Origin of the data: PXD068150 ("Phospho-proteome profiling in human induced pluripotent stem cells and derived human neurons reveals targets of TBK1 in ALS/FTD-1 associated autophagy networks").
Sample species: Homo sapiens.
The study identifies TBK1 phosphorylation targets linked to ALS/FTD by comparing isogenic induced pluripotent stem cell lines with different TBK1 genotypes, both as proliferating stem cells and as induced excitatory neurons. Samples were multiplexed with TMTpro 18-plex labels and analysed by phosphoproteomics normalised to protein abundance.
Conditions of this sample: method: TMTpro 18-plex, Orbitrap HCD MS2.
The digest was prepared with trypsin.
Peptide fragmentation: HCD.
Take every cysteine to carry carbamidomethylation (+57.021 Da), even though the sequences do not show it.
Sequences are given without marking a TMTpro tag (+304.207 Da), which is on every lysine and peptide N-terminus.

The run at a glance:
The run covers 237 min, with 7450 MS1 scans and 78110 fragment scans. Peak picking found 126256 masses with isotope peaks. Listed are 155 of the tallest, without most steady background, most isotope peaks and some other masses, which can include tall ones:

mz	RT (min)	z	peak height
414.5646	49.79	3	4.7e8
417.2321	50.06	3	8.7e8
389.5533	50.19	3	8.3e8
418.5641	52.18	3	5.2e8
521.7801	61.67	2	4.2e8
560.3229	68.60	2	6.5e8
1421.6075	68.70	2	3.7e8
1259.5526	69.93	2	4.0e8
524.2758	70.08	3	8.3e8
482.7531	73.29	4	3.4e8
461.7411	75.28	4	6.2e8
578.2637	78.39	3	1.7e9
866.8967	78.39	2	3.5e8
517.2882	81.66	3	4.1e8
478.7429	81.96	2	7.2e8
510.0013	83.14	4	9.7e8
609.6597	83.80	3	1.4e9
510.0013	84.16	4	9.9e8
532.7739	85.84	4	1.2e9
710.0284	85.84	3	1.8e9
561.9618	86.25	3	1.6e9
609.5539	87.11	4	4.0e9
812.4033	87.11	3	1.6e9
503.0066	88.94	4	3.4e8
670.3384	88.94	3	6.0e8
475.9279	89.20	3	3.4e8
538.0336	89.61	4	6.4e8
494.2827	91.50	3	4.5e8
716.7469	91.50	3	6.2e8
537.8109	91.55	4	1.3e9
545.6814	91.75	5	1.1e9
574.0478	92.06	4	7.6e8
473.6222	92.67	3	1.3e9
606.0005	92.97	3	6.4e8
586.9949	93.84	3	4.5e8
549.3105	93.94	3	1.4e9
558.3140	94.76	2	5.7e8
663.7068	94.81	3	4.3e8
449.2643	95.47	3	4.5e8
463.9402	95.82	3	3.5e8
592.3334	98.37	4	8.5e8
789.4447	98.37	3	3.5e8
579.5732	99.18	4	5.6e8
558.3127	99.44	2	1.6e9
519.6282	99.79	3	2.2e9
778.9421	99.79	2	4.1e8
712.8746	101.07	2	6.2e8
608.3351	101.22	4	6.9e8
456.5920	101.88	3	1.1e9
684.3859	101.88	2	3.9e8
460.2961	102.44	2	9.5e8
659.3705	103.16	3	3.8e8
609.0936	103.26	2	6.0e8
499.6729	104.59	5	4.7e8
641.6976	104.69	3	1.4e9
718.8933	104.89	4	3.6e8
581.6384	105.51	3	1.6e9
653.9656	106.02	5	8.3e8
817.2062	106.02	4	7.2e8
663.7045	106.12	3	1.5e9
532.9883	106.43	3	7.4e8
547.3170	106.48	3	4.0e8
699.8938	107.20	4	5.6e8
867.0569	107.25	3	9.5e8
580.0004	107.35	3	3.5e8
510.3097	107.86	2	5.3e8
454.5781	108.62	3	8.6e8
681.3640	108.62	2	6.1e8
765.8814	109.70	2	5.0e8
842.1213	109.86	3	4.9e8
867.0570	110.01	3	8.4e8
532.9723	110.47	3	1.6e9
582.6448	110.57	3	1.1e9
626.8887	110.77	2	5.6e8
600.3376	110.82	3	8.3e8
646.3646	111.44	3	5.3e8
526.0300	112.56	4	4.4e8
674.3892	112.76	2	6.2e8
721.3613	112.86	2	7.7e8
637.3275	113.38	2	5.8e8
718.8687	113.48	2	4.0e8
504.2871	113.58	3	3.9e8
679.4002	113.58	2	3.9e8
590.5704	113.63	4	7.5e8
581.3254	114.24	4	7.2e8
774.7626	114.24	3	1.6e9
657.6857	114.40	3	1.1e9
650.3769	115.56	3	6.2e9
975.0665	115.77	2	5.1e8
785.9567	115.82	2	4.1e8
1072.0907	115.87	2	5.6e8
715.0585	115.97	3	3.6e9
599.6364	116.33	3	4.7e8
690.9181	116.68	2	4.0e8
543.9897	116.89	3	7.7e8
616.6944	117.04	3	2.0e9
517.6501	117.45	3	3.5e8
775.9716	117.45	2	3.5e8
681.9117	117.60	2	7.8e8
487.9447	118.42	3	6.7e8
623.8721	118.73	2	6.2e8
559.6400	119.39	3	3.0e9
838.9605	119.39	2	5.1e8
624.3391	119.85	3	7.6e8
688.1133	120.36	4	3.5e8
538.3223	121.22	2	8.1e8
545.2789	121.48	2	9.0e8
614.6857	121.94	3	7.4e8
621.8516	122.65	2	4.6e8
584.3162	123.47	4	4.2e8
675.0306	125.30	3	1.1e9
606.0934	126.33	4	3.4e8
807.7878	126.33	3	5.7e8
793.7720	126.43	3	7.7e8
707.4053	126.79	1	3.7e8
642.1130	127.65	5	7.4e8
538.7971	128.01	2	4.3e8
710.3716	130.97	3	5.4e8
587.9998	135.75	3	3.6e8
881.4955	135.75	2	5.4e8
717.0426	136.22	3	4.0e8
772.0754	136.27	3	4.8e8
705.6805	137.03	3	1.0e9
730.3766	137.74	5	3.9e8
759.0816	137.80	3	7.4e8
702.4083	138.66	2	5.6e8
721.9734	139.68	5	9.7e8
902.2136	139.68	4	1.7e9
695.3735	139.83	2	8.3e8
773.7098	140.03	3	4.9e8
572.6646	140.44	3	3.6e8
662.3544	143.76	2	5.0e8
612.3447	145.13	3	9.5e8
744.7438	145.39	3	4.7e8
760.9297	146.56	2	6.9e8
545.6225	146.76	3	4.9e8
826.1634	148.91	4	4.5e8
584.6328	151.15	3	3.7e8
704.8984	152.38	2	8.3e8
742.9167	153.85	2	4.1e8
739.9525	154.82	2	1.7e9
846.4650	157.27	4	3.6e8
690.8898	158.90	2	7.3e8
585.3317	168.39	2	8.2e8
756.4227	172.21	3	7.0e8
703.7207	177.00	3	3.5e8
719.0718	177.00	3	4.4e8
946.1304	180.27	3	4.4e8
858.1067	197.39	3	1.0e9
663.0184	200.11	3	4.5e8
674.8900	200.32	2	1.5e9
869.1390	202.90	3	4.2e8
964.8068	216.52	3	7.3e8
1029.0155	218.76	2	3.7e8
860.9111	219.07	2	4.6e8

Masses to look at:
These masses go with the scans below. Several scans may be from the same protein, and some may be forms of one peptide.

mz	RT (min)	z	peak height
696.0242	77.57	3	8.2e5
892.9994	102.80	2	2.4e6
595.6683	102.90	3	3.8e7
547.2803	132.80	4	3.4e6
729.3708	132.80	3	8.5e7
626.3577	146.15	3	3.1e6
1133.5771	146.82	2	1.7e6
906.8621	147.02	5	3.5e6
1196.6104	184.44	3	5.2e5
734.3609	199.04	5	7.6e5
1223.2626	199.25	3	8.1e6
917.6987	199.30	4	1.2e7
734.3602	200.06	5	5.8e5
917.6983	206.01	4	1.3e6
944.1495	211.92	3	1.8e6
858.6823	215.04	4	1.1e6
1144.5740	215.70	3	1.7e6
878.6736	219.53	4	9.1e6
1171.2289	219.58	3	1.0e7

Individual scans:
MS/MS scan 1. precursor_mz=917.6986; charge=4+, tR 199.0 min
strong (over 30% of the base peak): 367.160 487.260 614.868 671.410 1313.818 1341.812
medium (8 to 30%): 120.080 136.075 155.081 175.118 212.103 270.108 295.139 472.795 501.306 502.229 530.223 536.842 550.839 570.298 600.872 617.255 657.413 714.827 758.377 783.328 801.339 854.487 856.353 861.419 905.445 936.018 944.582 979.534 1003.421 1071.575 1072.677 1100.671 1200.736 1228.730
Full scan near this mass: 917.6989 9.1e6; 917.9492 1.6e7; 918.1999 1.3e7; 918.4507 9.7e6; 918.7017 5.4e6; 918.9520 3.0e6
Best match: RVVLGDGVQLPPGDYSTT(ph)PGGTLFSTT(ph)PGGTR
ID confidence: leaning, 65%
Alternative assignments: RVVLGDGVQLPPGDYST(ph)TPGGTLFSTT(ph)PGGTR (doubtful, 15%); anything else (doubtful, 20%)
Same sequence; the site is what is uncertain.
Identified fragments (top candidate): {"614.87": "b(9)++", "487.26": "y(5)", "671.41": "b(10)++", "1341.81": "b(10)", "1313.82": "a(10)", "367.16": "int PPGD", "944.58": "b(6)", "1228.73": "b(9)", "472.80": "b(6)++", "854.49": "b(14)++", "136.08": "imm(Y)", "550.84": "b(8)++", "270.11": "int PGD", "1003.42": "y(9)", "856.35": "y(8)", "1100.67": "b(8)", "905.45": "y(9)-H3PO4", "1072.68": "a(8)", "758.38": "y(8)-H3PO4", "1071.58": "b(18)-H3PO4++", "570.30": "y(6)-H3PO4", "714.83": "y(14)++", "501.31": "b(7)++", "617.26": "int PPGDYS", "530.22": "int PPGDY", "1200.74": "a(9)", "936.02": "b(15)++", "120.08": "imm(F)", "175.12": "y(1)", "155.08": "int PG", "979.53": "b(16)++", "212.10": "int PGG"}

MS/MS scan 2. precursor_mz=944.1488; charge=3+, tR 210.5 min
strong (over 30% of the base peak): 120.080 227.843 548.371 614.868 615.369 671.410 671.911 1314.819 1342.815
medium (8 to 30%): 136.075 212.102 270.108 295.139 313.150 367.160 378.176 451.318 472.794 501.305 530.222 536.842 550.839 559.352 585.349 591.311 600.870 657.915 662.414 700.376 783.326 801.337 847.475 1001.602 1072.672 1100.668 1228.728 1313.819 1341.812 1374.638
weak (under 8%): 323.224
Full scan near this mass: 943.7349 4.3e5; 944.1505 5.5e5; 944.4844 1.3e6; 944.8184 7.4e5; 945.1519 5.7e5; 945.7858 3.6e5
Best match: RVVLGDGVQLPPGDYSTT(ph)PGGTLF
ID confidence: tentative, 40%
Alternative assignments: RVVLGDGVQLPPGDYS(ph)TTPGGTLF (doubtful, 20%); RVVLGDGVQLPPGDY(ph)STTPGGTLF (doubtful, 20%); RVVLGDGVQLPPGDYST(ph)TPGGTLF (doubtful, 10%)
Same sequence; the site is what is uncertain.
Identified fragments (top candidate): {"615.37": "b(9)++ iso1", "614.87": "b(9)++", "671.91": "b(10)++ iso1", "671.41": "b(10)++", "120.08": "imm(F)", "1342.82": "b(10) iso1", "1314.82": "a(10) iso1", "367.16": "int PPGD", "1341.81": "b(10)", "1313.82": "a(10)", "472.79": "b(6)++", "270.11": "int PGD", "136.08": "imm(Y)", "1228.73": "b(9)", "550.84": "b(8)++", "501.31": "b(7)++", "1072.67": "a(8)", "1100.67": "b(8)", "591.31": "y(6)", "212.10": "int PGG", "313.15": "int PGGT", "1001.60": "b(7)", "530.22": "int PPGDY"}

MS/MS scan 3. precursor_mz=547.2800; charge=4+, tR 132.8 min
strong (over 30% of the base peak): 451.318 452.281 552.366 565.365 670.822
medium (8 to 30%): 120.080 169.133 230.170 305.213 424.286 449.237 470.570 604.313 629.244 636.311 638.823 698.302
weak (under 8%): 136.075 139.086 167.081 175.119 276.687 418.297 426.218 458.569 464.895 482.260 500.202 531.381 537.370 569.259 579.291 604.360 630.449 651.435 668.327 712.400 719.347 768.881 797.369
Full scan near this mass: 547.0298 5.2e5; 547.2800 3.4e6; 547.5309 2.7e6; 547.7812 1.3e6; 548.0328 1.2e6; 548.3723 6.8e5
Best match: FLM(ox)ECRNS(ph)PVTK
ID confidence: confident, 99%
Alternative assignments: none
Identified fragments: {"552.37": "y(2)", "452.28": "b(1)", "451.32": "y(1)", "565.37": "b(2)", "670.82": "b(8)-H3PO4++", "636.31": "b(7)++", "305.21": "tag ion", "424.29": "a(1)", "449.24": "y(5)-H2O++", "120.08": "imm(F)", "276.69": "y(2)++", "537.37": "a(2)", "579.29": "b(6)++", "712.40": "b(3)", "719.35": "b(9)-H3PO4++", "651.44": "y(3)", "768.88": "b(10)-H3PO4++"}

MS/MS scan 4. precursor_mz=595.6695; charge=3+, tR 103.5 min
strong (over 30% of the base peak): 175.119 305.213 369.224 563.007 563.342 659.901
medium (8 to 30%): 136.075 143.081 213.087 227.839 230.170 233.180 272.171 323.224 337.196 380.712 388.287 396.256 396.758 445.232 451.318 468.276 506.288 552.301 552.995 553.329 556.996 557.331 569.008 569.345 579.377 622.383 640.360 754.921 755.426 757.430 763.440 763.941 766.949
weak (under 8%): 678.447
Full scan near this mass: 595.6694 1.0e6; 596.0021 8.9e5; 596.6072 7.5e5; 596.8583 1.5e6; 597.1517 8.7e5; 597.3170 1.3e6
Best match: NSPVTKT(ph)PPR
ID confidence: leaning, 80%
Alternative assignments: NSPVT(ph)KTPPR (doubtful, 10%)
Same sequence; the site is what is uncertain.
Identified fragments (top candidate): {"563.34": "precursor-H3PO4+++ iso1", "369.22": "y(3)", "563.01": "precursor-H3PO4+++", "175.12": "y(1)", "305.21": "tag ion", "659.90": "b(7)-H3PO4++", "506.29": "b(2)", "272.17": "y(2)", "640.36": "y(8)++"}

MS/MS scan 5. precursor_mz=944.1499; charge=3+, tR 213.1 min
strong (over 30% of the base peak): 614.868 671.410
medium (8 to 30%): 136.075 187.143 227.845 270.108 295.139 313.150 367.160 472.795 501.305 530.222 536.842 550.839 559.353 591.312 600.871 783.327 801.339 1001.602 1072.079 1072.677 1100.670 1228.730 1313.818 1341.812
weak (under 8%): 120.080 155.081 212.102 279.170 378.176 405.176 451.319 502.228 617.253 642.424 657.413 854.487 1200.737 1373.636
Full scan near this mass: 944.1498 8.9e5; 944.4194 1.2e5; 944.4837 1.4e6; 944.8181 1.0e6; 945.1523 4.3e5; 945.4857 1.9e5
Best match: RVVLGDGVQLPPGDYSTT(ph)PGGTLF
ID confidence: doubtful, 35%
Alternative assignments: RVVLGDGVQLPPGDYS(ph)TTPGGTLF (doubtful, 25%); RVVLGDGVQLPPGDY(ph)STTPGGTLF (doubtful, 20%); RVVLGDGVQLPPGDYST(ph)TPGGTLF (doubtful, 10%)
Same sequence; the site is what is uncertain.
Identified fragments (top candidate): {"614.87": "b(9)++", "671.41": "b(10)++", "1341.81": "b(10)", "367.16": "int PPGD", "1313.82": "a(10)", "472.80": "b(6)++", "550.84": "b(8)++", "1228.73": "b(9)", "591.31": "y(6)", "1100.67": "b(8)", "501.31": "b(7)++", "1072.68": "a(8)", "270.11": "int PGD", "313.15": "int PGGT", "530.22": "int PPGDY", "136.08": "imm(Y)", "1001.60": "b(7)", "1200.74": "a(9)", "120.08": "imm(F)", "212.10": "int PGG", "155.08": "int PG", "854.49": "b(14)++", "617.25": "int PPGDYS", "279.17": "y(2)", "642.42": "b(3)-NH3"}

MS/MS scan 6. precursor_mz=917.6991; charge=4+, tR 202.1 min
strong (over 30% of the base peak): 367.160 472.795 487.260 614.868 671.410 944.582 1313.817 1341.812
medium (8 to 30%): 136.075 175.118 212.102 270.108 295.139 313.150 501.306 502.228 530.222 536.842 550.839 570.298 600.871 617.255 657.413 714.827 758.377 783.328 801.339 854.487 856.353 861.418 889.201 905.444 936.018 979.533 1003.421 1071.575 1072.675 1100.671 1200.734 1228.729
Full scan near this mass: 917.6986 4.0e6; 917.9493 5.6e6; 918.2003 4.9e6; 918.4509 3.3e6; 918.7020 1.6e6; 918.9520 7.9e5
Best match: RVVLGDGVQLPPGDYSTT(ph)PGGTLFSTT(ph)PGGTR
ID confidence: leaning, 70%
Alternative assignments: RVVLGDGVQLPPGDYST(ph)TPGGTLFSTT(ph)PGGTR (doubtful, 10%); anything else (doubtful, 20%)
Same sequence; the site is what is uncertain.
Identified fragments (top candidate): {"614.87": "b(9)++", "487.26": "y(5)", "671.41": "b(10)++", "1341.81": "b(10)", "367.16": "int PPGD", "472.80": "b(6)++", "1313.82": "a(10)", "944.58": "b(6)", "1228.73": "b(9)", "854.49": "b(14)++", "856.35": "y(8)", "136.08": "imm(Y)", "270.11": "int PGD", "550.84": "b(8)++", "1003.42": "y(9)", "905.44": "y(9)-H3PO4", "570.30": "y(6)-H3PO4", "714.83": "y(14)++", "1071.58": "b(18)-H3PO4++", "1100.67": "b(8)", "501.31": "b(7)++", "758.38": "y(8)-H3PO4", "530.22": "int PPGDY", "617.26": "int PPGDYS", "979.53": "b(16)++", "1072.68": "a(8)", "212.10": "int PGG", "175.12": "y(1)", "1200.73": "a(9)", "313.15": "int PGGT", "936.02": "b(15)++"}

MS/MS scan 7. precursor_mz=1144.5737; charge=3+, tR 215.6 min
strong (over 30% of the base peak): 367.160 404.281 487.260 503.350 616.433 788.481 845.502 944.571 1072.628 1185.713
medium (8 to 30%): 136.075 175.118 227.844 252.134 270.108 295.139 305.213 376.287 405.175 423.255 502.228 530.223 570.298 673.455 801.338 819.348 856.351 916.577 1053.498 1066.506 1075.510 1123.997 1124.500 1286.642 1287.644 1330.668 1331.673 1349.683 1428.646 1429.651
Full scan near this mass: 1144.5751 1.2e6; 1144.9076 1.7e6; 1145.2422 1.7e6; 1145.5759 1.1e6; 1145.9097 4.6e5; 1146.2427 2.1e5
Best match: VVLGDGVQLPPGDYSTTPGGTLFSTT(ph)PGGTR
ID confidence: leaning, 80%
Alternative assignments: VVLGDGVQLPPGDYSTTPGGTLFS(ph)TTPGGTR (doubtful, 5%)
Same sequence; the site is what is uncertain.
Identified fragments (top candidate): {"487.26": "y(5)", "845.50": "b(6)", "1072.63": "b(8)", "1185.71": "b(9)", "503.35": "b(2)", "404.28": "b(1)", "944.57": "b(7)", "616.43": "b(3)", "788.48": "b(5)", "367.16": "int PPGD", "270.11": "int PGD", "1124.50": "y(22)++ iso1", "1429.65": "y(14) iso1", "175.12": "y(1)", "376.29": "a(1)", "1331.67": "y(14)-H3PO4 iso1", "1330.67": "y(14)-H3PO4", "530.22": "int PPGDY", "1428.65": "y(14)", "305.21": "tag ion", "673.46": "b(4)", "136.08": "imm(Y)", "1124.00": "y(22)++", "570.30": "y(6)-H3PO4", "916.58": "a(7)", "252.13": "int PPG", "856.35": "y(8)"}

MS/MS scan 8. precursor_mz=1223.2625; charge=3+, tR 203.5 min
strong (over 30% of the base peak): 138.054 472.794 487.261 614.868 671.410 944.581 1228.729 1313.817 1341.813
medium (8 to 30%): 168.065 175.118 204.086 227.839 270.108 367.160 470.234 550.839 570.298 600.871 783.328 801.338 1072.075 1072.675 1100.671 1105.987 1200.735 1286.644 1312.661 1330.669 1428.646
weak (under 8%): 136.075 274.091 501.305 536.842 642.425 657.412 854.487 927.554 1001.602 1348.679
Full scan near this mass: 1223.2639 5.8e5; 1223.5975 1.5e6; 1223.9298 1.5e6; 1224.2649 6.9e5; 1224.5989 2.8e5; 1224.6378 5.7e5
Best match: RVVLGDGVQLPPGDYSTT(ph)PGGTLFSTT(ph)PGGTR
ID confidence: tentative, 40%
Alternative assignments: RVVLGDGVQLPPGDYS(ph)TTPGGTLFSTT(ph)PGGTR (doubtful, 20%); RVVLGDGVQLPPGDYST(ph)TPGGTLFSTT(ph)PGGTR (doubtful, 5%); RVVLGDGVQLPPGDY(ph)STTPGGTLFSTT(ph)PGGTR (doubtful, 5%); anything else (doubtful, 30%)
Same sequence; the site is what is uncertain.
Identified fragments (top candidate): {"487.26": "y(5)", "614.87": "b(9)++", "1341.81": "b(10)", "1313.82": "a(10)", "944.58": "b(6)", "671.41": "b(10)++", "472.79": "b(6)++", "1228.73": "b(9)", "367.16": "int PPGD", "1072.68": "a(8)", "270.11": "int PGD", "1330.67": "y(14)-H3PO4", "1200.74": "a(9)", "1100.67": "b(8)", "1428.65": "y(14)", "570.30": "y(6)-H3PO4", "175.12": "y(1)", "470.23": "y(5)-NH3", "550.84": "b(8)++", "501.31": "b(7)++", "1001.60": "b(7)", "642.43": "b(3)-NH3", "136.08": "imm(Y)", "854.49": "b(14)++", "927.55": "b(6)-NH3"}

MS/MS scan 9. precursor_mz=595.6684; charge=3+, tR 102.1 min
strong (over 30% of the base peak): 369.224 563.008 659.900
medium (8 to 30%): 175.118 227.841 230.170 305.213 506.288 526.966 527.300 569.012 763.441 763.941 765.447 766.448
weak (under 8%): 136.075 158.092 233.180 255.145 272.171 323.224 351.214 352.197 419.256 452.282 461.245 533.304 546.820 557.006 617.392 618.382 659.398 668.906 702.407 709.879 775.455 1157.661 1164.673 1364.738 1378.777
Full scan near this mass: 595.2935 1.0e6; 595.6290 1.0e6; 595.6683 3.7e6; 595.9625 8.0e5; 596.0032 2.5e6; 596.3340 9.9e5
Best match: NSPVTKT(ph)PPR
ID confidence: confident, 98%
Alternative assignments: none
Identified fragments: {"563.01": "precursor-H3PO4+++", "369.22": "y(3)", "659.90": "b(7)-H3PO4++", "175.12": "y(1)", "305.21": "tag ion", "506.29": "b(2)", "352.20": "y(3)-NH3", "255.15": "y(2)-NH3", "272.17": "y(2)", "419.26": "b(1)", "702.41": "b(4)", "618.38": "b(6)++", "351.21": "y(3)-H2O", "158.09": "y(1)-NH3"}

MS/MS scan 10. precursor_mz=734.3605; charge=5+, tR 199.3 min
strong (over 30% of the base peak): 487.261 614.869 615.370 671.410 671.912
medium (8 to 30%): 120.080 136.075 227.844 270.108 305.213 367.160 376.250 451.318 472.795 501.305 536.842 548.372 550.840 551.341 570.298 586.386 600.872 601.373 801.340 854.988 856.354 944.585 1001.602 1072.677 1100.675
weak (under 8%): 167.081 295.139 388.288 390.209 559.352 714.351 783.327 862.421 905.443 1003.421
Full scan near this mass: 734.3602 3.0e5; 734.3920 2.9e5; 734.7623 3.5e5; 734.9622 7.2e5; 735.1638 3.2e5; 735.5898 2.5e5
Best match: RVVLGDGVQLPPGDYSTT(ph)PGGTLFSTT(ph)PGGTR
ID confidence: doubtful, 35%
Alternative assignments: RVVLGDGVQLPPGDYS(ph)TTPGGTLFSTT(ph)PGGTR (doubtful, 20%); RVVLGDGVQLPPGDYST(ph)TPGGTLFSTT(ph)PGGTR (doubtful, 10%); RVVLGDGVQLPPGDYSTTPGGT(ph)LFSTT(ph)PGGTR (doubtful, 10%); anything else (doubtful, 25%)
Same sequence; the site is what is uncertain.
Identified fragments (top candidate): {"615.37": "b(9)++ iso1", "614.87": "b(9)++", "487.26": "y(5)", "671.91": "b(10)++ iso1", "671.41": "b(10)++", "501.31": "b(7)++", "120.08": "imm(F)", "551.34": "b(8)++ iso1", "550.84": "b(8)++", "472.80": "b(6)++", "136.08": "imm(Y)", "367.16": "int PPGD", "305.21": "tag ion", "270.11": "int PGD", "1100.68": "b(8)", "570.30": "y(6)-H3PO4", "856.35": "y(8)", "1001.60": "b(7)", "944.59": "b(6)", "1072.68": "a(8)", "905.44": "y(9)-H3PO4", "390.21": "y(4)", "1003.42": "y(9)"}

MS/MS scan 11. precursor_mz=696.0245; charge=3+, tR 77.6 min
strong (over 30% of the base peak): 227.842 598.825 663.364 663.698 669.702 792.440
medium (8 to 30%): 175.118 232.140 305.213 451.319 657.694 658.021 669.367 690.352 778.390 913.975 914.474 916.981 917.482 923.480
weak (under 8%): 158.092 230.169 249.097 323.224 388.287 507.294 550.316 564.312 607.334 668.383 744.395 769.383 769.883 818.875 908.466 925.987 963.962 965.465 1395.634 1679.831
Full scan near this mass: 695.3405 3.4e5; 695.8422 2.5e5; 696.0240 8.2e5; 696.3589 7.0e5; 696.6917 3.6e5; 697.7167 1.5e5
Best match: SQSHLRNS(ph)PEDK
ID confidence: confident, 99%
Alternative assignments: none
Identified fragments: {"663.70": "precursor-H3PO4+++ iso1", "663.36": "precursor-H3PO4+++", "598.83": "b(8)-H3PO4++", "792.44": "y(4)", "451.32": "y(1)", "690.35": "precursor-NH3+++", "305.21": "tag ion", "507.29": "b(6)++", "769.88": "b(11)-H3PO4++ iso1", "769.38": "b(11)-H3PO4++", "607.33": "b(3)", "564.31": "b(7)++", "744.40": "b(4)"}

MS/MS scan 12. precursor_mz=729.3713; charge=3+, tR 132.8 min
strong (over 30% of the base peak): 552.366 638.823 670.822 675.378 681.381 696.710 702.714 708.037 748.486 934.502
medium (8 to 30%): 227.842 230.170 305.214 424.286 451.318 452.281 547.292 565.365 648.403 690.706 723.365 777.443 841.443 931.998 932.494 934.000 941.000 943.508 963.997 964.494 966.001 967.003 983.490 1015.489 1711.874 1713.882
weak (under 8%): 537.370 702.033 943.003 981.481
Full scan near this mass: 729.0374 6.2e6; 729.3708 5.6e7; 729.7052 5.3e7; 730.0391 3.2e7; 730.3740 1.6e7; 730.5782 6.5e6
Same neutral mass as scan 3, in a different charge state and at about the same time. Shared peaks include scan 3's b(1), b(2), y(1) and y(2).
Best match: FLM(ox)ECRNS(ph)PVTK
ID confidence: confident, 99%
Alternative assignments: none
Identified fragments: {"748.49": "y(4)", "696.71": "precursor-H3PO4+++", "670.82": "b(8)-H3PO4++", "708.04": "precursor-CH4SO+++", "552.37": "y(2)", "424.29": "a(1)", "451.32": "y(1)", "452.28": "b(1)", "565.37": "b(2)", "305.21": "tag ion", "723.37": "precursor-H2O+++", "777.44": "b(4)-CH4SO", "648.40": "b(3)-CH4SO", "841.44": "b(4)", "537.37": "a(2)"}

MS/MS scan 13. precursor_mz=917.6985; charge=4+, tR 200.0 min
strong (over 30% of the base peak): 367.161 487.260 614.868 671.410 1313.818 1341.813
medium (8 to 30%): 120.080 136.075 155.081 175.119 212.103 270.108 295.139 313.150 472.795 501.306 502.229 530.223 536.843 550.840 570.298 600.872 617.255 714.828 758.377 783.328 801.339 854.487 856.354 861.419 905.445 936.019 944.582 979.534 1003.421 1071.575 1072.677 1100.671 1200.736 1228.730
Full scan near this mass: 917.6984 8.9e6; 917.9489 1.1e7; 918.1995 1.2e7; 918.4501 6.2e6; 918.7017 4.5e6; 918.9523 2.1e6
Best match: RVVLGDGVQLPPGDYSTT(ph)PGGTLFSTT(ph)PGGTR
ID confidence: leaning, 70%
Alternative assignments: RVVLGDGVQLPPGDYST(ph)TPGGTLFSTT(ph)PGGTR (doubtful, 15%); anything else (doubtful, 15%)
Same sequence; the site is what is uncertain.
Identified fragments (top candidate): {"614.87": "b(9)++", "671.41": "b(10)++", "487.26": "y(5)", "1341.81": "b(10)", "1313.82": "a(10)", "367.16": "int PPGD", "944.58": "b(6)", "472.80": "b(6)++", "1228.73": "b(9)", "854.49": "b(14)++", "136.08": "imm(Y)", "550.84": "b(8)++", "1003.42": "y(9)", "270.11": "int PGD", "856.35": "y(8)", "1100.67": "b(8)", "905.45": "y(9)-H3PO4", "1072.68": "a(8)", "501.31": "b(7)++", "758.38": "y(8)-H3PO4", "570.30": "y(6)-H3PO4", "1071.58": "b(18)-H3PO4++", "714.83": "y(14)++", "530.22": "int PPGDY", "1200.74": "a(9)", "617.26": "int PPGDYS", "979.53": "b(16)++", "155.08": "int PG", "212.10": "int PGG", "120.08": "imm(F)", "175.12": "y(1)", "313.15": "int PGGT", "936.02": "b(15)++"}

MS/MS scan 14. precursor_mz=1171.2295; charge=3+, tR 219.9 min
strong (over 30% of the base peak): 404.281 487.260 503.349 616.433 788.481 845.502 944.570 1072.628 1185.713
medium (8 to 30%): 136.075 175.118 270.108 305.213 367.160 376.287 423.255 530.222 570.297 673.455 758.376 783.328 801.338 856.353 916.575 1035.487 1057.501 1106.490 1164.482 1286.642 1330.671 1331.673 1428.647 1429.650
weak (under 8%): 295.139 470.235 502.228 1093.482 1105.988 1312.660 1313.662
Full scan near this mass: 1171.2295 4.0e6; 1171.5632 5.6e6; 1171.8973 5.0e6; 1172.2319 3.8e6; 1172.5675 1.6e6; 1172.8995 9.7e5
Best match: VVLGDGVQLPPGDYSTT(ph)PGGTLFSTT(ph)PGGTR
ID confidence: tentative, 40%
Alternative assignments: VVLGDGVQLPPGDYS(ph)TTPGGTLFSTT(ph)PGGTR (doubtful, 20%); VVLGDGVQLPPGDY(ph)STTPGGTLFSTT(ph)PGGTR (doubtful, 10%); VVLGDGVQLPPGDYST(ph)TPGGTLFSTT(ph)PGGTR (doubtful, 10%); anything else (doubtful, 20%)
Same sequence; the site is what is uncertain.
Identified fragments (top candidate): {"487.26": "y(5)", "845.50": "b(6)", "1072.63": "b(8)", "503.35": "b(2)", "944.57": "b(7)", "1185.71": "b(9)", "404.28": "b(1)", "616.43": "b(3)", "788.48": "b(5)", "367.16": "int PPGD", "270.11": "int PGD", "376.29": "a(1)", "916.58": "a(7)", "570.30": "y(6)-H3PO4", "175.12": "y(1)", "673.46": "b(4)", "530.22": "int PPGDY", "1429.65": "y(14) iso1", "1331.67": "y(14)-H3PO4 iso1", "1330.67": "y(14)-H3PO4", "856.35": "y(8)", "1428.65": "y(14)", "305.21": "tag ion", "758.38": "y(8)-H3PO4", "136.08": "imm(Y)", "470.24": "y(5)-NH3"}

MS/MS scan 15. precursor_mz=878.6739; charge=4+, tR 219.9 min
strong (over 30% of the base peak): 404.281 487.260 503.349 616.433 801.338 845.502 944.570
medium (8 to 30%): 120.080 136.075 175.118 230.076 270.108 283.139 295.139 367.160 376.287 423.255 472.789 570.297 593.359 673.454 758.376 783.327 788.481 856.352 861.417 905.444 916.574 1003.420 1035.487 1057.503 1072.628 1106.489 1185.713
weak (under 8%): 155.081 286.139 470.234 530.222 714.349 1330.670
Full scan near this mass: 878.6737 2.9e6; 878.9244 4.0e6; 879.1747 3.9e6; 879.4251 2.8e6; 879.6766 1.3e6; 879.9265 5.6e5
Best match: VVLGDGVQLPPGDYSTT(ph)PGGTLFSTT(ph)PGGTR
ID confidence: tentative, 55%
Alternative assignments: VVLGDGVQLPPGDYS(ph)TTPGGTLFSTT(ph)PGGTR (doubtful, 20%); VVLGDGVQLPPGDYST(ph)TPGGTLFSTT(ph)PGGTR (doubtful, 10%); VVLGDGVQLPPGDY(ph)STTPGGTLFSTT(ph)PGGTR (doubtful, 5%)
Same sequence; the site is what is uncertain.
Identified fragments (top candidate): {"845.50": "b(6)", "487.26": "y(5)", "503.35": "b(2)", "944.57": "b(7)", "616.43": "b(3)", "404.28": "b(1)", "1072.63": "b(8)", "788.48": "b(5)", "367.16": "int PPGD", "270.11": "int PGD", "120.08": "imm(F)", "1185.71": "b(9)", "856.35": "y(8)", "1003.42": "y(9)", "673.45": "b(4)", "570.30": "y(6)-H3PO4", "136.08": "imm(Y)", "916.57": "a(7)", "905.44": "y(9)-H3PO4", "230.08": "int GDG", "175.12": "y(1)", "758.38": "y(8)-H3PO4", "376.29": "a(1)", "155.08": "int PG", "1330.67": "y(14)-H3PO4", "530.22": "int PPGDY", "470.23": "y(5)-NH3", "286.14": "int LGD"}

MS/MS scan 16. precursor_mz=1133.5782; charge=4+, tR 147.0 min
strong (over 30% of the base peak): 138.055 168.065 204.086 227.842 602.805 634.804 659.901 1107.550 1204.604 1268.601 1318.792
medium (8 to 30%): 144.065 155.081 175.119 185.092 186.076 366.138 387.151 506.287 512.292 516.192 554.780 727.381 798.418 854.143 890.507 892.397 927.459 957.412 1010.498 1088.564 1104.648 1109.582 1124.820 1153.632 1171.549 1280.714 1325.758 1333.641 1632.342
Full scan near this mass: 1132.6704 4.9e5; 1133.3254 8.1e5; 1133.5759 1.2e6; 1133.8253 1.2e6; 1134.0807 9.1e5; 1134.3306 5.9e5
Best match: NSPVTKT(ph)PPRDLPTIPGVTSPSSDEPPM(ox)EASQSHLR as its M+1 isotope
ID confidence: leaning, 65%
Alternative assignments: NSPVT(ph)KTPPRDLPTIPGVTSPSSDEPPM(ox)EASQSHLR as its M+1 isotope (doubtful, 10%); NS(ph)PVTKTPPRDLPTIPGVTSPSSDEPPM(ox)EASQSHLR as its M+1 isotope (doubtful, 10%); anything else (doubtful, 15%)
Same sequence; the site is what is uncertain.
Identified fragments (top candidate): {"634.80": "y(11)++", "1318.79": "b(7)-H3PO4", "1204.60": "y(11)-CH4SO", "602.81": "y(11)-CH4SO++", "659.90": "b(7)-H3PO4++", "1268.60": "y(11)", "1107.55": "y(10)-CH4SO", "892.40": "y(16)++", "387.15": "int PSSD", "798.42": "y(7)", "1171.55": "y(10)", "727.38": "y(6)", "927.46": "y(8)", "175.12": "y(1)", "1153.63": "b(15)++", "1104.65": "b(15)-H3PO4++", "1010.50": "y(9)-CH4SO", "516.19": "int PSSDE", "1333.64": "y(12)-CH4SO", "506.29": "b(2)", "512.29": "y(4)"}

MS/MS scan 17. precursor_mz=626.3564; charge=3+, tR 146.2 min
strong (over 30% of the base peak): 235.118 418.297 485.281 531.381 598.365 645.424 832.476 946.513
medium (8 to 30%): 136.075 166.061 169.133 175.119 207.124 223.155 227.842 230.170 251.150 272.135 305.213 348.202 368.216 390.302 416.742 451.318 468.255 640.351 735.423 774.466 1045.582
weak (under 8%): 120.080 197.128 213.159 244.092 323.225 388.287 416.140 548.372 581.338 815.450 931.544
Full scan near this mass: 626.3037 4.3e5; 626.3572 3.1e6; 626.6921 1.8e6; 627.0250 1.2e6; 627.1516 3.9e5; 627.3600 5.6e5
Best match: LINEGDVPHLPVNR
ID confidence: confident, 99%
Alternative assignments: none
Identified fragments: {"485.28": "y(4)", "946.51": "b(6)", "832.48": "y(7)", "235.12": "int PH", "418.30": "b(1)", "598.37": "y(5)", "531.38": "b(2)", "645.42": "b(3)", "735.42": "y(6)", "416.74": "y(7)++", "1045.58": "b(7)", "305.21": "tag ion", "175.12": "y(1)", "468.26": "y(4)-NH3", "207.12": "int PH-CO", "368.22": "y(6)++", "169.13": "int VP-CO", "390.30": "a(1)", "348.20": "int PHL", "251.15": "int HL", "272.14": "y(2)-NH3", "774.47": "b(4)", "223.16": "int HL-CO", "640.35": "b(9)++", "244.09": "int NE", "931.54": "y(8)", "815.45": "y(7)-NH3", "197.13": "int VP", "416.14": "int NEGD", "581.34": "y(5)-NH3"}

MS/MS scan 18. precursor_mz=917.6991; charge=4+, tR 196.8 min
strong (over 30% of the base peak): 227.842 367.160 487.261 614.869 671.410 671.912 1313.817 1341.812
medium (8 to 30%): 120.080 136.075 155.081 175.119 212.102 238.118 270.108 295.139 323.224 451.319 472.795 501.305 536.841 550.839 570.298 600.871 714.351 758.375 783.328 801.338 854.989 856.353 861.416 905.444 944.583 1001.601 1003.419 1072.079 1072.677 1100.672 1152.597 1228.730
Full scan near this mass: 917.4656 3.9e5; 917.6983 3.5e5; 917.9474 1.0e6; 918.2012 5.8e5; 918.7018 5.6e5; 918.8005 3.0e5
Best match: RVVLGDGVQLPPGDYSTT(ph)PGGTLFSTT(ph)PGGTR
ID confidence: doubtful, 35%
Alternative assignments: RVVLGDGVQLPPGDYS(ph)TTPGGTLFSTT(ph)PGGTR (doubtful, 25%); RVVLGDGVQLPPGDYST(ph)TPGGTLFSTT(ph)PGGTR (doubtful, 10%); RVVLGDGVQLPPGDYSTTPGGT(ph)LFSTT(ph)PGGTR (doubtful, 5%); anything else (doubtful, 25%)
Same sequence; the site is what is uncertain.
Identified fragments (top candidate): {"614.87": "b(9)++", "487.26": "y(5)", "671.91": "b(10)++ iso1", "671.41": "b(10)++", "1341.81": "b(10)", "367.16": "int PPGD", "1313.82": "a(10)", "136.08": "imm(Y)", "944.58": "b(6)", "472.80": "b(6)++", "1228.73": "b(9)", "270.11": "int PGD", "856.35": "y(8)", "212.10": "int PGG", "155.08": "int PG", "120.08": "imm(F)", "550.84": "b(8)++", "175.12": "y(1)", "905.44": "y(9)-H3PO4", "1003.42": "y(9)", "501.31": "b(7)++", "758.38": "y(8)-H3PO4", "1072.68": "a(8)", "570.30": "y(6)-H3PO4", "1001.60": "b(7)", "1100.67": "b(8)"}

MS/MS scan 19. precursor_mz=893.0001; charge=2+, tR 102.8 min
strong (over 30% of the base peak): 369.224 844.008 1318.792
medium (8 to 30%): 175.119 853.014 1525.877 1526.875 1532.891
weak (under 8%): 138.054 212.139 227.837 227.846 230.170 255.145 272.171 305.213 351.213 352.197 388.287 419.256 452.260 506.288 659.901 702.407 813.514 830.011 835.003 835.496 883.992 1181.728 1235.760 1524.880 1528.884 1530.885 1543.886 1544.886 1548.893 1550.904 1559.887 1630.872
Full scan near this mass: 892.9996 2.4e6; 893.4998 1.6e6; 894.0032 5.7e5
Same neutral mass as scan 9, in a different charge state. Recurring here: that scan's b(1), b(2), b(4), y(1), y(2) and y(3).
Best match: NSPVTKT(ph)PPR
ID confidence: confident, 99%
Alternative assignments: none
Identified fragments: {"844.01": "precursor-H3PO4++", "369.22": "y(3)", "1318.79": "b(7)-H3PO4", "175.12": "y(1)", "419.26": "b(1)", "506.29": "b(2)", "351.21": "y(3)-H2O", "305.21": "tag ion", "1181.73": "y(8)-H3PO4", "452.26": "y(4)-H3PO4", "272.17": "y(2)", "352.20": "y(3)-NH3", "883.99": "precursor-H2O++", "702.41": "b(4)", "255.15": "y(2)-NH3", "659.90": "b(7)-H3PO4++", "1235.76": "b(6)"}

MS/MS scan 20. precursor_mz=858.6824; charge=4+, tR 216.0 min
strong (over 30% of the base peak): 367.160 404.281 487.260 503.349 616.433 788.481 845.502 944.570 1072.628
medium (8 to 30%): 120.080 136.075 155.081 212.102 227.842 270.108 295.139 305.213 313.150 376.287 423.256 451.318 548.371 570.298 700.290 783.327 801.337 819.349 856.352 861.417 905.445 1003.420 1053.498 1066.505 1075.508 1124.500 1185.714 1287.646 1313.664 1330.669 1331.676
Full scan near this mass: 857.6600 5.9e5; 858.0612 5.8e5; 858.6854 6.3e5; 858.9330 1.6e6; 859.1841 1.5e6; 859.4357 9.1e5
Best match: VVLGDGVQLPPGDYSTTPGGTLFSTT(ph)PGGTR
ID confidence: fairly confident, 85%
Alternative assignments: anything else (doubtful, 15%)
Identified fragments: {"845.50": "b(6)", "487.26": "y(5)", "503.35": "b(2)", "944.57": "b(7)", "616.43": "b(3)", "404.28": "b(1)", "367.16": "int PPGD", "1072.63": "b(8)", "788.48": "b(5)", "120.08": "imm(F)", "270.11": "int PGD", "1185.71": "b(9)", "136.08": "imm(Y)", "856.35": "y(8)", "313.15": "int TPGG", "376.29": "a(1)", "905.45": "y(9)-H3PO4", "305.21": "tag ion", "155.08": "int PG", "1003.42": "y(9)", "212.10": "int PGG", "570.30": "y(6)-H3PO4", "1331.68": "y(14)-H3PO4 iso1", "1330.67": "y(14)-H3PO4"}

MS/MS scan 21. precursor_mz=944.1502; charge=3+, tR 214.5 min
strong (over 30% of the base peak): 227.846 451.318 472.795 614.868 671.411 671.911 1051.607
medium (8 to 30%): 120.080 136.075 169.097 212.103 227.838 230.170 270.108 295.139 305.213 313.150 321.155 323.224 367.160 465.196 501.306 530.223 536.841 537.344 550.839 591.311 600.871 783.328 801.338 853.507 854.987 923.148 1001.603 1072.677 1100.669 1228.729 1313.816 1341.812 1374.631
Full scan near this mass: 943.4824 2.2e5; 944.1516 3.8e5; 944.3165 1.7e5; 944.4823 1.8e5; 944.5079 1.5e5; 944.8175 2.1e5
Best match: RVVLGDGVQLPPGDYSTT(ph)PGGTLF
ID confidence: doubtful, 35%
Alternative assignments: RVVLGDGVQLPPGDYS(ph)TTPGGTLF (doubtful, 25%); RVVLGDGVQLPPGDY(ph)STTPGGTLF (doubtful, 20%); RVVLGDGVQLPPGDYST(ph)TPGGTLF (doubtful, 10%)
Same sequence; the site is what is uncertain.
Identified fragments (top candidate): {"614.87": "b(9)++", "671.91": "b(10)++ iso1", "671.41": "b(10)++", "472.80": "b(6)++", "1313.82": "a(10)", "1341.81": "b(10)", "550.84": "b(8)++", "367.16": "int PPGD", "591.31": "y(6)", "1228.73": "b(9)", "120.08": "imm(F)", "1100.67": "b(8)", "136.08": "imm(Y)", "305.21": "tag ion", "1072.68": "a(8)", "1001.60": "b(7)", "501.31": "b(7)++", "270.11": "int PGD", "313.15": "int PGGT", "530.22": "int PPGDY", "212.10": "int PGG"}

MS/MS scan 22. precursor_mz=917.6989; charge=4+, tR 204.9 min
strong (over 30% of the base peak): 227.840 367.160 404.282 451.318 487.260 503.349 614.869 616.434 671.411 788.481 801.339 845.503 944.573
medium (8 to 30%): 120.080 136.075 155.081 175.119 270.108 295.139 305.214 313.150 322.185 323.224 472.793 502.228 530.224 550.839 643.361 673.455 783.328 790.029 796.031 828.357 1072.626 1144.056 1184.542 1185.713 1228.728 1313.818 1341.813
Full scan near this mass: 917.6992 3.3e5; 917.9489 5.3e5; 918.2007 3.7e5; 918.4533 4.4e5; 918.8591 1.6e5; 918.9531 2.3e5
Best match: unidentified

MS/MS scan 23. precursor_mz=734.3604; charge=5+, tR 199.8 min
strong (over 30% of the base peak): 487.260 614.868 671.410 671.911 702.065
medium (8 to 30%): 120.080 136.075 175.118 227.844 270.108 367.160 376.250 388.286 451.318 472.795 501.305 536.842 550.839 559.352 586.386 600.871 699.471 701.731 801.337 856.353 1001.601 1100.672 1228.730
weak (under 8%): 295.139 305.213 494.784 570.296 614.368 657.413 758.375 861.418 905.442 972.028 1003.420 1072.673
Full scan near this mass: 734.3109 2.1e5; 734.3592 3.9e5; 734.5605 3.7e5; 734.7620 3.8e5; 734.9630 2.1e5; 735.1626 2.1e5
Best match: RVVLGDGVQLPPGDYSTT(ph)PGGTLFSTT(ph)PGGTR
ID confidence: doubtful, 35%
Alternative assignments: RVVLGDGVQLPPGDYS(ph)TTPGGTLFSTT(ph)PGGTR (doubtful, 20%); RVVLGDGVQLPPGDYST(ph)TPGGTLFSTT(ph)PGGTR (doubtful, 10%); RVVLGDGVQLPPGDY(ph)STTPGGTLFSTT(ph)PGGTR (doubtful, 10%); anything else (doubtful, 25%)
Same sequence; the site is what is uncertain.
Identified fragments (top candidate): {"614.87": "b(9)++", "487.26": "y(5)", "671.91": "b(10)++ iso1", "671.41": "b(10)++", "550.84": "b(8)++", "501.31": "b(7)++", "120.08": "imm(F)", "472.80": "b(6)++", "367.16": "int PPGD", "1100.67": "b(8)", "856.35": "y(8)", "136.08": "imm(Y)", "175.12": "y(1)", "1228.73": "b(9)", "270.11": "int PGD", "1001.60": "b(7)", "1003.42": "y(9)", "305.21": "tag ion", "1072.67": "a(8)", "905.44": "y(9)-H3PO4", "758.38": "y(8)-H3PO4", "570.30": "y(6)-H3PO4"}

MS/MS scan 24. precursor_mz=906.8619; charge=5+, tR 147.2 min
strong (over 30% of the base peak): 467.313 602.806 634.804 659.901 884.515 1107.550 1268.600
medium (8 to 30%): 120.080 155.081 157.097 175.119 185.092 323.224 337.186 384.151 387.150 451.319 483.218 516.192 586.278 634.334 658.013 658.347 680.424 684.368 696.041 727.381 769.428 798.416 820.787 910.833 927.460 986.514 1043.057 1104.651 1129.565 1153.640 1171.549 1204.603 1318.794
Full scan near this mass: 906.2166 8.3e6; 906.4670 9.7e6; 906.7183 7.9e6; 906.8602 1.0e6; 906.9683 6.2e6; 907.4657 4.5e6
Best match: NS(ph)PVTKTPPRDLPTIPGVTSPSSDEPPM(ox)EASQSHLR
ID confidence: leaning, 70%
Alternative assignments: NSPVTKT(ph)PPRDLPTIPGVTSPSSDEPPM(ox)EASQSHLR (doubtful, 15%); anything else (doubtful, 15%)
Same sequence; the site is what is uncertain.
Identified fragments (top candidate): {"634.80": "y(11)++", "659.90": "b(7)-H3PO4++", "602.81": "y(11)-CH4SO++", "1107.55": "y(10)-CH4SO", "1268.60": "y(11)", "769.43": "b(15)+++", "1204.60": "y(11)-CH4SO", "155.08": "int PG", "1171.55": "y(10)", "798.42": "y(7)", "387.15": "int PSSD", "927.46": "y(8)", "727.38": "y(6)", "1318.79": "b(7)-H3PO4", "1153.64": "b(15)++", "586.28": "y(10)++", "175.12": "y(1)", "516.19": "int PSSDE", "820.79": "b(17)+++", "185.09": "int SP", "1104.65": "b(15)-H3PO4++", "157.10": "int GV"}

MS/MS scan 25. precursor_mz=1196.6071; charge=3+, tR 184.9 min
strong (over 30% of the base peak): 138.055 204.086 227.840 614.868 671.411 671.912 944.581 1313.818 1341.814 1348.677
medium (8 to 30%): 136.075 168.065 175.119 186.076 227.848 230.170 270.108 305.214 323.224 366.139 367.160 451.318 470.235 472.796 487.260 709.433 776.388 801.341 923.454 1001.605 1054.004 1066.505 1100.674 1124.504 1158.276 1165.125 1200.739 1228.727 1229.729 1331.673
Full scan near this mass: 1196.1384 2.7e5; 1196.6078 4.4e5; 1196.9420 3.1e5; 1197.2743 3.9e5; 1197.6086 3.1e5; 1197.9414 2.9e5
Relative to scan 20, this peptide measures about 156.10 Da heavier. Recurring here: that scan's y(5). Shifted by that mass: scan 20's b(5) to 944.58 (b(6) here), b(6) to 1001.61 (b(7) here), b(7) to 1100.67 (b(8) here), b(8) to 1228.73 (b(9) here), b(9) to 1341.81 (b(10) here).
Best match: RVVLGDGVQLPPGDYSTT(ph)PGGTLFSTTPGGTR
ID confidence: tentative, 50%
Alternative assignments: RVVLGDGVQLPPGDYS(ph)TTPGGTLFSTTPGGTR (doubtful, 25%); RVVLGDGVQLPPGDYST(ph)TPGGTLFSTTPGGTR (doubtful, 10%); RVVLGDGVQLPPGDY(ph)STTPGGTLFSTTPGGTR (doubtful, 5%)
Same sequence; the site is what is uncertain.
Identified fragments (top candidate): {"614.87": "b(9)++", "1313.82": "a(10)", "1348.68": "y(14)", "1341.81": "b(10)", "671.91": "b(10)++ iso1", "944.58": "b(6)", "671.41": "b(10)++", "487.26": "y(5)", "367.16": "int PPGD", "1229.73": "b(9) iso1", "776.39": "y(8)", "1228.73": "b(9)", "270.11": "int PGD", "136.08": "imm(Y)", "305.21": "tag ion", "175.12": "y(1)", "1200.74": "a(9)", "1100.67": "b(8)", "472.80": "b(6)++", "923.45": "y(9)", "1001.61": "b(7)", "470.24": "y(5)-NH3"}

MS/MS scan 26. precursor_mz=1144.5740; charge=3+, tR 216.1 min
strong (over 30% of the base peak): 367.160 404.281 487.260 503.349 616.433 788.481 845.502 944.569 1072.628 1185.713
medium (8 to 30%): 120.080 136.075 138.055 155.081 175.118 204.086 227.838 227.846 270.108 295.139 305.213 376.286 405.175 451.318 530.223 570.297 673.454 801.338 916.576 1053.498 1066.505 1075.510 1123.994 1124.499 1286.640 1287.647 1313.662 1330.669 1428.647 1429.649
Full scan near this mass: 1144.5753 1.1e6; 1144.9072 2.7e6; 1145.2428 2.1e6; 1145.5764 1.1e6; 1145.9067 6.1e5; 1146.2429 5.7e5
Same neutral mass as scan 20, in a different charge state and at about the same time. Shared peaks include scan 20's b(2), b(3), b(5), b(6), b(7), b(8), b(9) and y(5).
Best match: VVLGDGVQLPPGDYSTTPGGTLFSTT(ph)PGGTR
ID confidence: leaning, 80%
Alternative assignments: VVLGDGVQLPPGDYSTTPGGTLFS(ph)TTPGGTR (doubtful, 5%); anything else (doubtful, 15%)
Same sequence; the site is what is uncertain.
Identified fragments (top candidate): {"487.26": "y(5)", "845.50": "b(6)", "1072.63": "b(8)", "503.35": "b(2)", "1185.71": "b(9)", "404.28": "b(1)", "944.57": "b(7)", "616.43": "b(3)", "367.16": "int PPGD", "788.48": "b(5)", "270.11": "int PGD", "1124.50": "y(22)++ iso1", "305.21": "tag ion", "1330.67": "y(14)-H3PO4", "136.08": "imm(Y)", "1429.65": "y(14) iso1", "530.22": "int PPGDY", "916.58": "a(7)", "1428.65": "y(14)", "120.08": "imm(F)", "175.12": "y(1)", "376.29": "a(1)", "673.45": "b(4)", "155.08": "int PG", "570.30": "y(6)-H3PO4", "1123.99": "y(22)++"}

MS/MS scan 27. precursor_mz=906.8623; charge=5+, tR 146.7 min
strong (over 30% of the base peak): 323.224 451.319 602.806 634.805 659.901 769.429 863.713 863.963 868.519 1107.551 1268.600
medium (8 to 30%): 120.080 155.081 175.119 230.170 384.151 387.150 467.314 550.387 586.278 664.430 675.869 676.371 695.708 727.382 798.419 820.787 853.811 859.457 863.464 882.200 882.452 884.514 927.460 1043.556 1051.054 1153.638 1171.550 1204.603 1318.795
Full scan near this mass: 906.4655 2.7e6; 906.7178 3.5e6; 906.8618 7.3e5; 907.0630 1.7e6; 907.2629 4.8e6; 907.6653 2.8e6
Best match: NS(ph)PVTKTPPRDLPTIPGVTSPSSDEPPM(ox)EASQSHLR
ID confidence: leaning, 70%
Alternative assignments: NSPVTKT(ph)PPRDLPTIPGVTSPSSDEPPM(ox)EASQSHLR (doubtful, 10%); anything else (doubtful, 20%)
Same sequence; the site is what is uncertain.
Identified fragments (top candidate): {"634.81": "y(11)++", "659.90": "b(7)-H3PO4++", "602.81": "y(11)-CH4SO++", "769.43": "b(15)+++", "1107.55": "y(10)-CH4SO", "1268.60": "y(11)", "1204.60": "y(11)-CH4SO", "1171.55": "y(10)", "1153.64": "b(15)++", "387.15": "int PSSD", "820.79": "b(17)+++", "586.28": "y(10)++", "853.81": "b(18)+++", "798.42": "y(7)", "175.12": "y(1)", "927.46": "y(8)", "727.38": "y(6)", "1318.80": "b(7)-H3PO4", "676.37": "int PPRDLP"}

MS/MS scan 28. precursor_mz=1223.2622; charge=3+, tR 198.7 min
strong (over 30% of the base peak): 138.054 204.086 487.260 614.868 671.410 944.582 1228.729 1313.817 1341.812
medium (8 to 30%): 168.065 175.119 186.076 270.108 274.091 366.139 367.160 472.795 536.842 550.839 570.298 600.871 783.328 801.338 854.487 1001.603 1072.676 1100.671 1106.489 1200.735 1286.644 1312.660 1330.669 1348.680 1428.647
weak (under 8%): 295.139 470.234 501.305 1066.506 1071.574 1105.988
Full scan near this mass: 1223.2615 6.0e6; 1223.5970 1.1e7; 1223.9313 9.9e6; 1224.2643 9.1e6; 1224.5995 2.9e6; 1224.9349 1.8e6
Best match: RVVLGDGVQLPPGDYSTT(ph)PGGTLFSTT(ph)PGGTR
ID confidence: tentative, 50%
Alternative assignments: RVVLGDGVQLPPGDYS(ph)TTPGGTLFSTT(ph)PGGTR (doubtful, 15%); RVVLGDGVQLPPGDYSTT(ph)PGGTLFS(ph)TTPGGTR (doubtful, 5%); RVVLGDGVQLPPGDYST(ph)TPGGTLFSTT(ph)PGGTR (doubtful, 5%); anything else (doubtful, 25%)
Same sequence; the site is what is uncertain.
Identified fragments (top candidate): {"487.26": "y(5)", "614.87": "b(9)++", "1313.82": "a(10)", "1341.81": "b(10)", "944.58": "b(6)", "671.41": "b(10)++", "1228.73": "b(9)", "472.80": "b(6)++", "367.16": "int PPGD", "1072.68": "a(8)", "1100.67": "b(8)", "1330.67": "y(14)-H3PO4", "1200.74": "a(9)", "1428.65": "y(14)", "270.11": "int PGD", "550.84": "b(8)++", "570.30": "y(6)-H3PO4", "175.12": "y(1)", "1001.60": "b(7)", "854.49": "b(14)++", "1071.57": "b(18)-H3PO4++", "501.31": "b(7)++", "470.23": "y(5)-NH3"}

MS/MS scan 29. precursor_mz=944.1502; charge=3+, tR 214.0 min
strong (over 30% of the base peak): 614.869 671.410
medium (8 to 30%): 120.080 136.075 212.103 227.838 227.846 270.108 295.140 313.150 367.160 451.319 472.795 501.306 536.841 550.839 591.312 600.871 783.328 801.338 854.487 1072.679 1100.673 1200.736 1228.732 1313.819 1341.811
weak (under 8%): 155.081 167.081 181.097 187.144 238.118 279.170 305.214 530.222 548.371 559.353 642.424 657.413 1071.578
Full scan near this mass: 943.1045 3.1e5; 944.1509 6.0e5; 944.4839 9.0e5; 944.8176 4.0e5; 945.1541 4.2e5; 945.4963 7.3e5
Best match: RVVLGDGVQLPPGDYS(ph)TTPGGTLF
ID confidence: doubtful, 35%
Alternative assignments: RVVLGDGVQLPPGDYSTT(ph)PGGTLF (doubtful, 35%); RVVLGDGVQLPPGDYST(ph)TPGGTLF (doubtful, 15%); anything else (doubtful, 15%)
Same sequence; the site is what is uncertain.
Identified fragments (top candidate): {"614.87": "b(9)++", "671.41": "b(10)++", "1313.82": "a(10)", "1341.81": "b(10)", "472.80": "b(6)++", "550.84": "b(8)++", "367.16": "int PPGD", "136.08": "imm(Y)", "1072.68": "a(8)", "1228.73": "b(9)", "591.31": "y(6)", "120.08": "imm(F)", "501.31": "b(7)++", "1100.67": "b(8)", "212.10": "int PGG", "270.11": "int PGD", "1200.74": "a(9)", "854.49": "b(14)++", "313.15": "int TPGG", "1071.58": "b(18)-H3PO4++", "305.21": "tag ion", "155.08": "int PG", "642.42": "b(3)-NH3", "279.17": "y(2)", "530.22": "int PPGDY"}

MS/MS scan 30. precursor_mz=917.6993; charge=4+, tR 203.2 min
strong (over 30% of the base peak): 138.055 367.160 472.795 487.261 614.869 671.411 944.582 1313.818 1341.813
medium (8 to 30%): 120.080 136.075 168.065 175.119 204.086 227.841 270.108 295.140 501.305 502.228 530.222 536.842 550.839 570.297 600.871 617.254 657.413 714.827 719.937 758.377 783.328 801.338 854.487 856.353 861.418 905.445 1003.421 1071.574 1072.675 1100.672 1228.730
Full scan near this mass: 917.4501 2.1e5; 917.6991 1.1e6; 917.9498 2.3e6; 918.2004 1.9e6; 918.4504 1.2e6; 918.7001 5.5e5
Relative to scan 20, the neutral mass is about 236.07 Da heavier. Shared peaks include that scan's y(5), y(8) and y(9).
Best match: RVVLGDGVQLPPGDYSTT(ph)PGGTLFSTT(ph)PGGTR
ID confidence: tentative, 55%
Alternative assignments: RVVLGDGVQLPPGDYS(ph)TTPGGTLFSTT(ph)PGGTR (doubtful, 20%); RVVLGDGVQLPPGDYST(ph)TPGGTLFSTT(ph)PGGTR (doubtful, 10%); anything else (doubtful, 15%)
Same sequence; the site is what is uncertain.
Identified fragments (top candidate): {"671.41": "b(10)++", "487.26": "y(5)", "614.87": "b(9)++", "1341.81": "b(10)", "367.16": "int PPGD", "472.80": "b(6)++", "1313.82": "a(10)", "944.58": "b(6)", "1228.73": "b(9)", "136.08": "imm(Y)", "270.11": "int PGD", "550.84": "b(8)++", "1003.42": "y(9)", "856.35": "y(8)", "854.49": "b(14)++", "714.83": "y(14)++", "1100.67": "b(8)", "570.30": "y(6)-H3PO4", "905.45": "y(9)-H3PO4", "1071.57": "b(18)-H3PO4++", "758.38": "y(8)-H3PO4", "175.12": "y(1)", "501.31": "b(7)++", "617.25": "int PPGDYS", "719.94": "b(11)++", "1072.68": "a(8)", "120.08": "imm(F)", "530.22": "int PPGDY"}

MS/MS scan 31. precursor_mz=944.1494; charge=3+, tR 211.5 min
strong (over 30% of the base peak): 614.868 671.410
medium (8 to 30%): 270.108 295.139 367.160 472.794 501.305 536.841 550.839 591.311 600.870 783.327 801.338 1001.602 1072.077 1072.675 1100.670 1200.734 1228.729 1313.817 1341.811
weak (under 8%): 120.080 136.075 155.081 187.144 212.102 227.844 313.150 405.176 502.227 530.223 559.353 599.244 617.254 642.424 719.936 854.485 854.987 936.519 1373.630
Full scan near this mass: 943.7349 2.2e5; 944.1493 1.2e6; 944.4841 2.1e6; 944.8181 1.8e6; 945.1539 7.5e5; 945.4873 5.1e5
Best match: RVVLGDGVQLPPGDYSTT(ph)PGGTLF
ID confidence: doubtful, 35%
Alternative assignments: RVVLGDGVQLPPGDYS(ph)TTPGGTLF (doubtful, 25%); RVVLGDGVQLPPGDY(ph)STTPGGTLF (doubtful, 20%); RVVLGDGVQLPPGDYST(ph)TPGGTLF (doubtful, 10%)
Same sequence; the site is what is uncertain.
Identified fragments (top candidate): {"614.87": "b(9)++", "671.41": "b(10)++", "1341.81": "b(10)", "1313.82": "a(10)", "472.79": "b(6)++", "367.16": "int PPGD", "1228.73": "b(9)", "1072.68": "a(8)", "550.84": "b(8)++", "1100.67": "b(8)", "270.11": "int PGD", "591.31": "y(6)", "501.31": "b(7)++", "1001.60": "b(7)", "1200.73": "a(9)", "854.99": "b(14)++ iso1", "155.08": "int PG", "212.10": "int PGG", "136.08": "imm(Y)", "617.25": "int PPGDYS", "313.15": "int PGGT", "120.08": "imm(F)", "530.22": "int PPGDY", "719.94": "b(11)++", "854.49": "b(14)++", "642.42": "b(3)-NH3"}

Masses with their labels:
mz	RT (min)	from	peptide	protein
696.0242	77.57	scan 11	SQSHLRNS(ph)PEDK	EIF4EBP1
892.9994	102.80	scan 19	NSPVTKT(ph)PPR	EIF4EBP1
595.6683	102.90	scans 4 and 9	NSPVTKT(ph)PPR	EIF4EBP1
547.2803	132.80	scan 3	FLM(ox)ECRNS(ph)PVTK	EIF4EBP1
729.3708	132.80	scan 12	FLM(ox)ECRNS(ph)PVTK	EIF4EBP1
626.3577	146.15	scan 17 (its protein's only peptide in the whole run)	LINEGDVPHLPVNR	BRWD3 (rests on one peptide)
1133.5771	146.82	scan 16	NSPVTKT(ph)PPRDLPTIPGVTSPSSDEPPM(ox)EASQSHLR as its M+1 isotope (site uncertain)	EIF4EBP1
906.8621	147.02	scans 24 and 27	NS(ph)PVTKTPPRDLPTIPGVTSPSSDEPPM(ox)EASQSHLR (site uncertain)	EIF4EBP1
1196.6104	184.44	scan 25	RVVLGDGVQLPPGDYSTT(ph)PGGTLFSTTPGGTR (site uncertain)	EIF4EBP1
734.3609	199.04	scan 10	RVVLGDGVQLPPGDYSTT(ph)PGGTLFSTT(ph)PGGTR (only a guess)	EIF4EBP1, if the peptide is right
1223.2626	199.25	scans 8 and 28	RVVLGDGVQLPPGDYSTT(ph)PGGTLFSTT(ph)PGGTR (uncertain)	EIF4EBP1, if the peptide is right
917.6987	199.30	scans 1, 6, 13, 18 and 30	RVVLGDGVQLPPGDYSTT(ph)PGGTLFSTT(ph)PGGTR (site uncertain)	EIF4EBP1
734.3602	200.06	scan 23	RVVLGDGVQLPPGDYSTT(ph)PGGTLFSTT(ph)PGGTR (only a guess)	EIF4EBP1, if the peptide is right
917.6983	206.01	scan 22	unknown	-
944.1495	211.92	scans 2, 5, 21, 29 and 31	RVVLGDGVQLPPGDYSTT(ph)PGGTLF (site uncertain)	EIF4EBP1
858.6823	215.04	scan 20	VVLGDGVQLPPGDYSTTPGGTLFSTT(ph)PGGTR	EIF4EBP1
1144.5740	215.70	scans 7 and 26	VVLGDGVQLPPGDYSTTPGGTLFSTT(ph)PGGTR (site uncertain)	EIF4EBP1
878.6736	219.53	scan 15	VVLGDGVQLPPGDYSTT(ph)PGGTLFSTT(ph)PGGTR (site uncertain)	EIF4EBP1
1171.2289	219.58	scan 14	VVLGDGVQLPPGDYSTT(ph)PGGTLFSTT(ph)PGGTR (only a guess)	EIF4EBP1, if the peptide is right

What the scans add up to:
- Scans 2, 3, 4, 5, 6, 7, 9, 11, 12, 15, 16, 19, 20, 21, 24, 25, 26, 27, 29, 30 and 31: 7 peptides of Eukaryotic translation initiation factor 4E-binding protein 1 (EIF4EBP1, Q13541). These scans cover residues 20-51 and 58-105 of its 118 residues. Scans 1, 8, 10, 13, 14, 18, 23 and 28 may belong here too.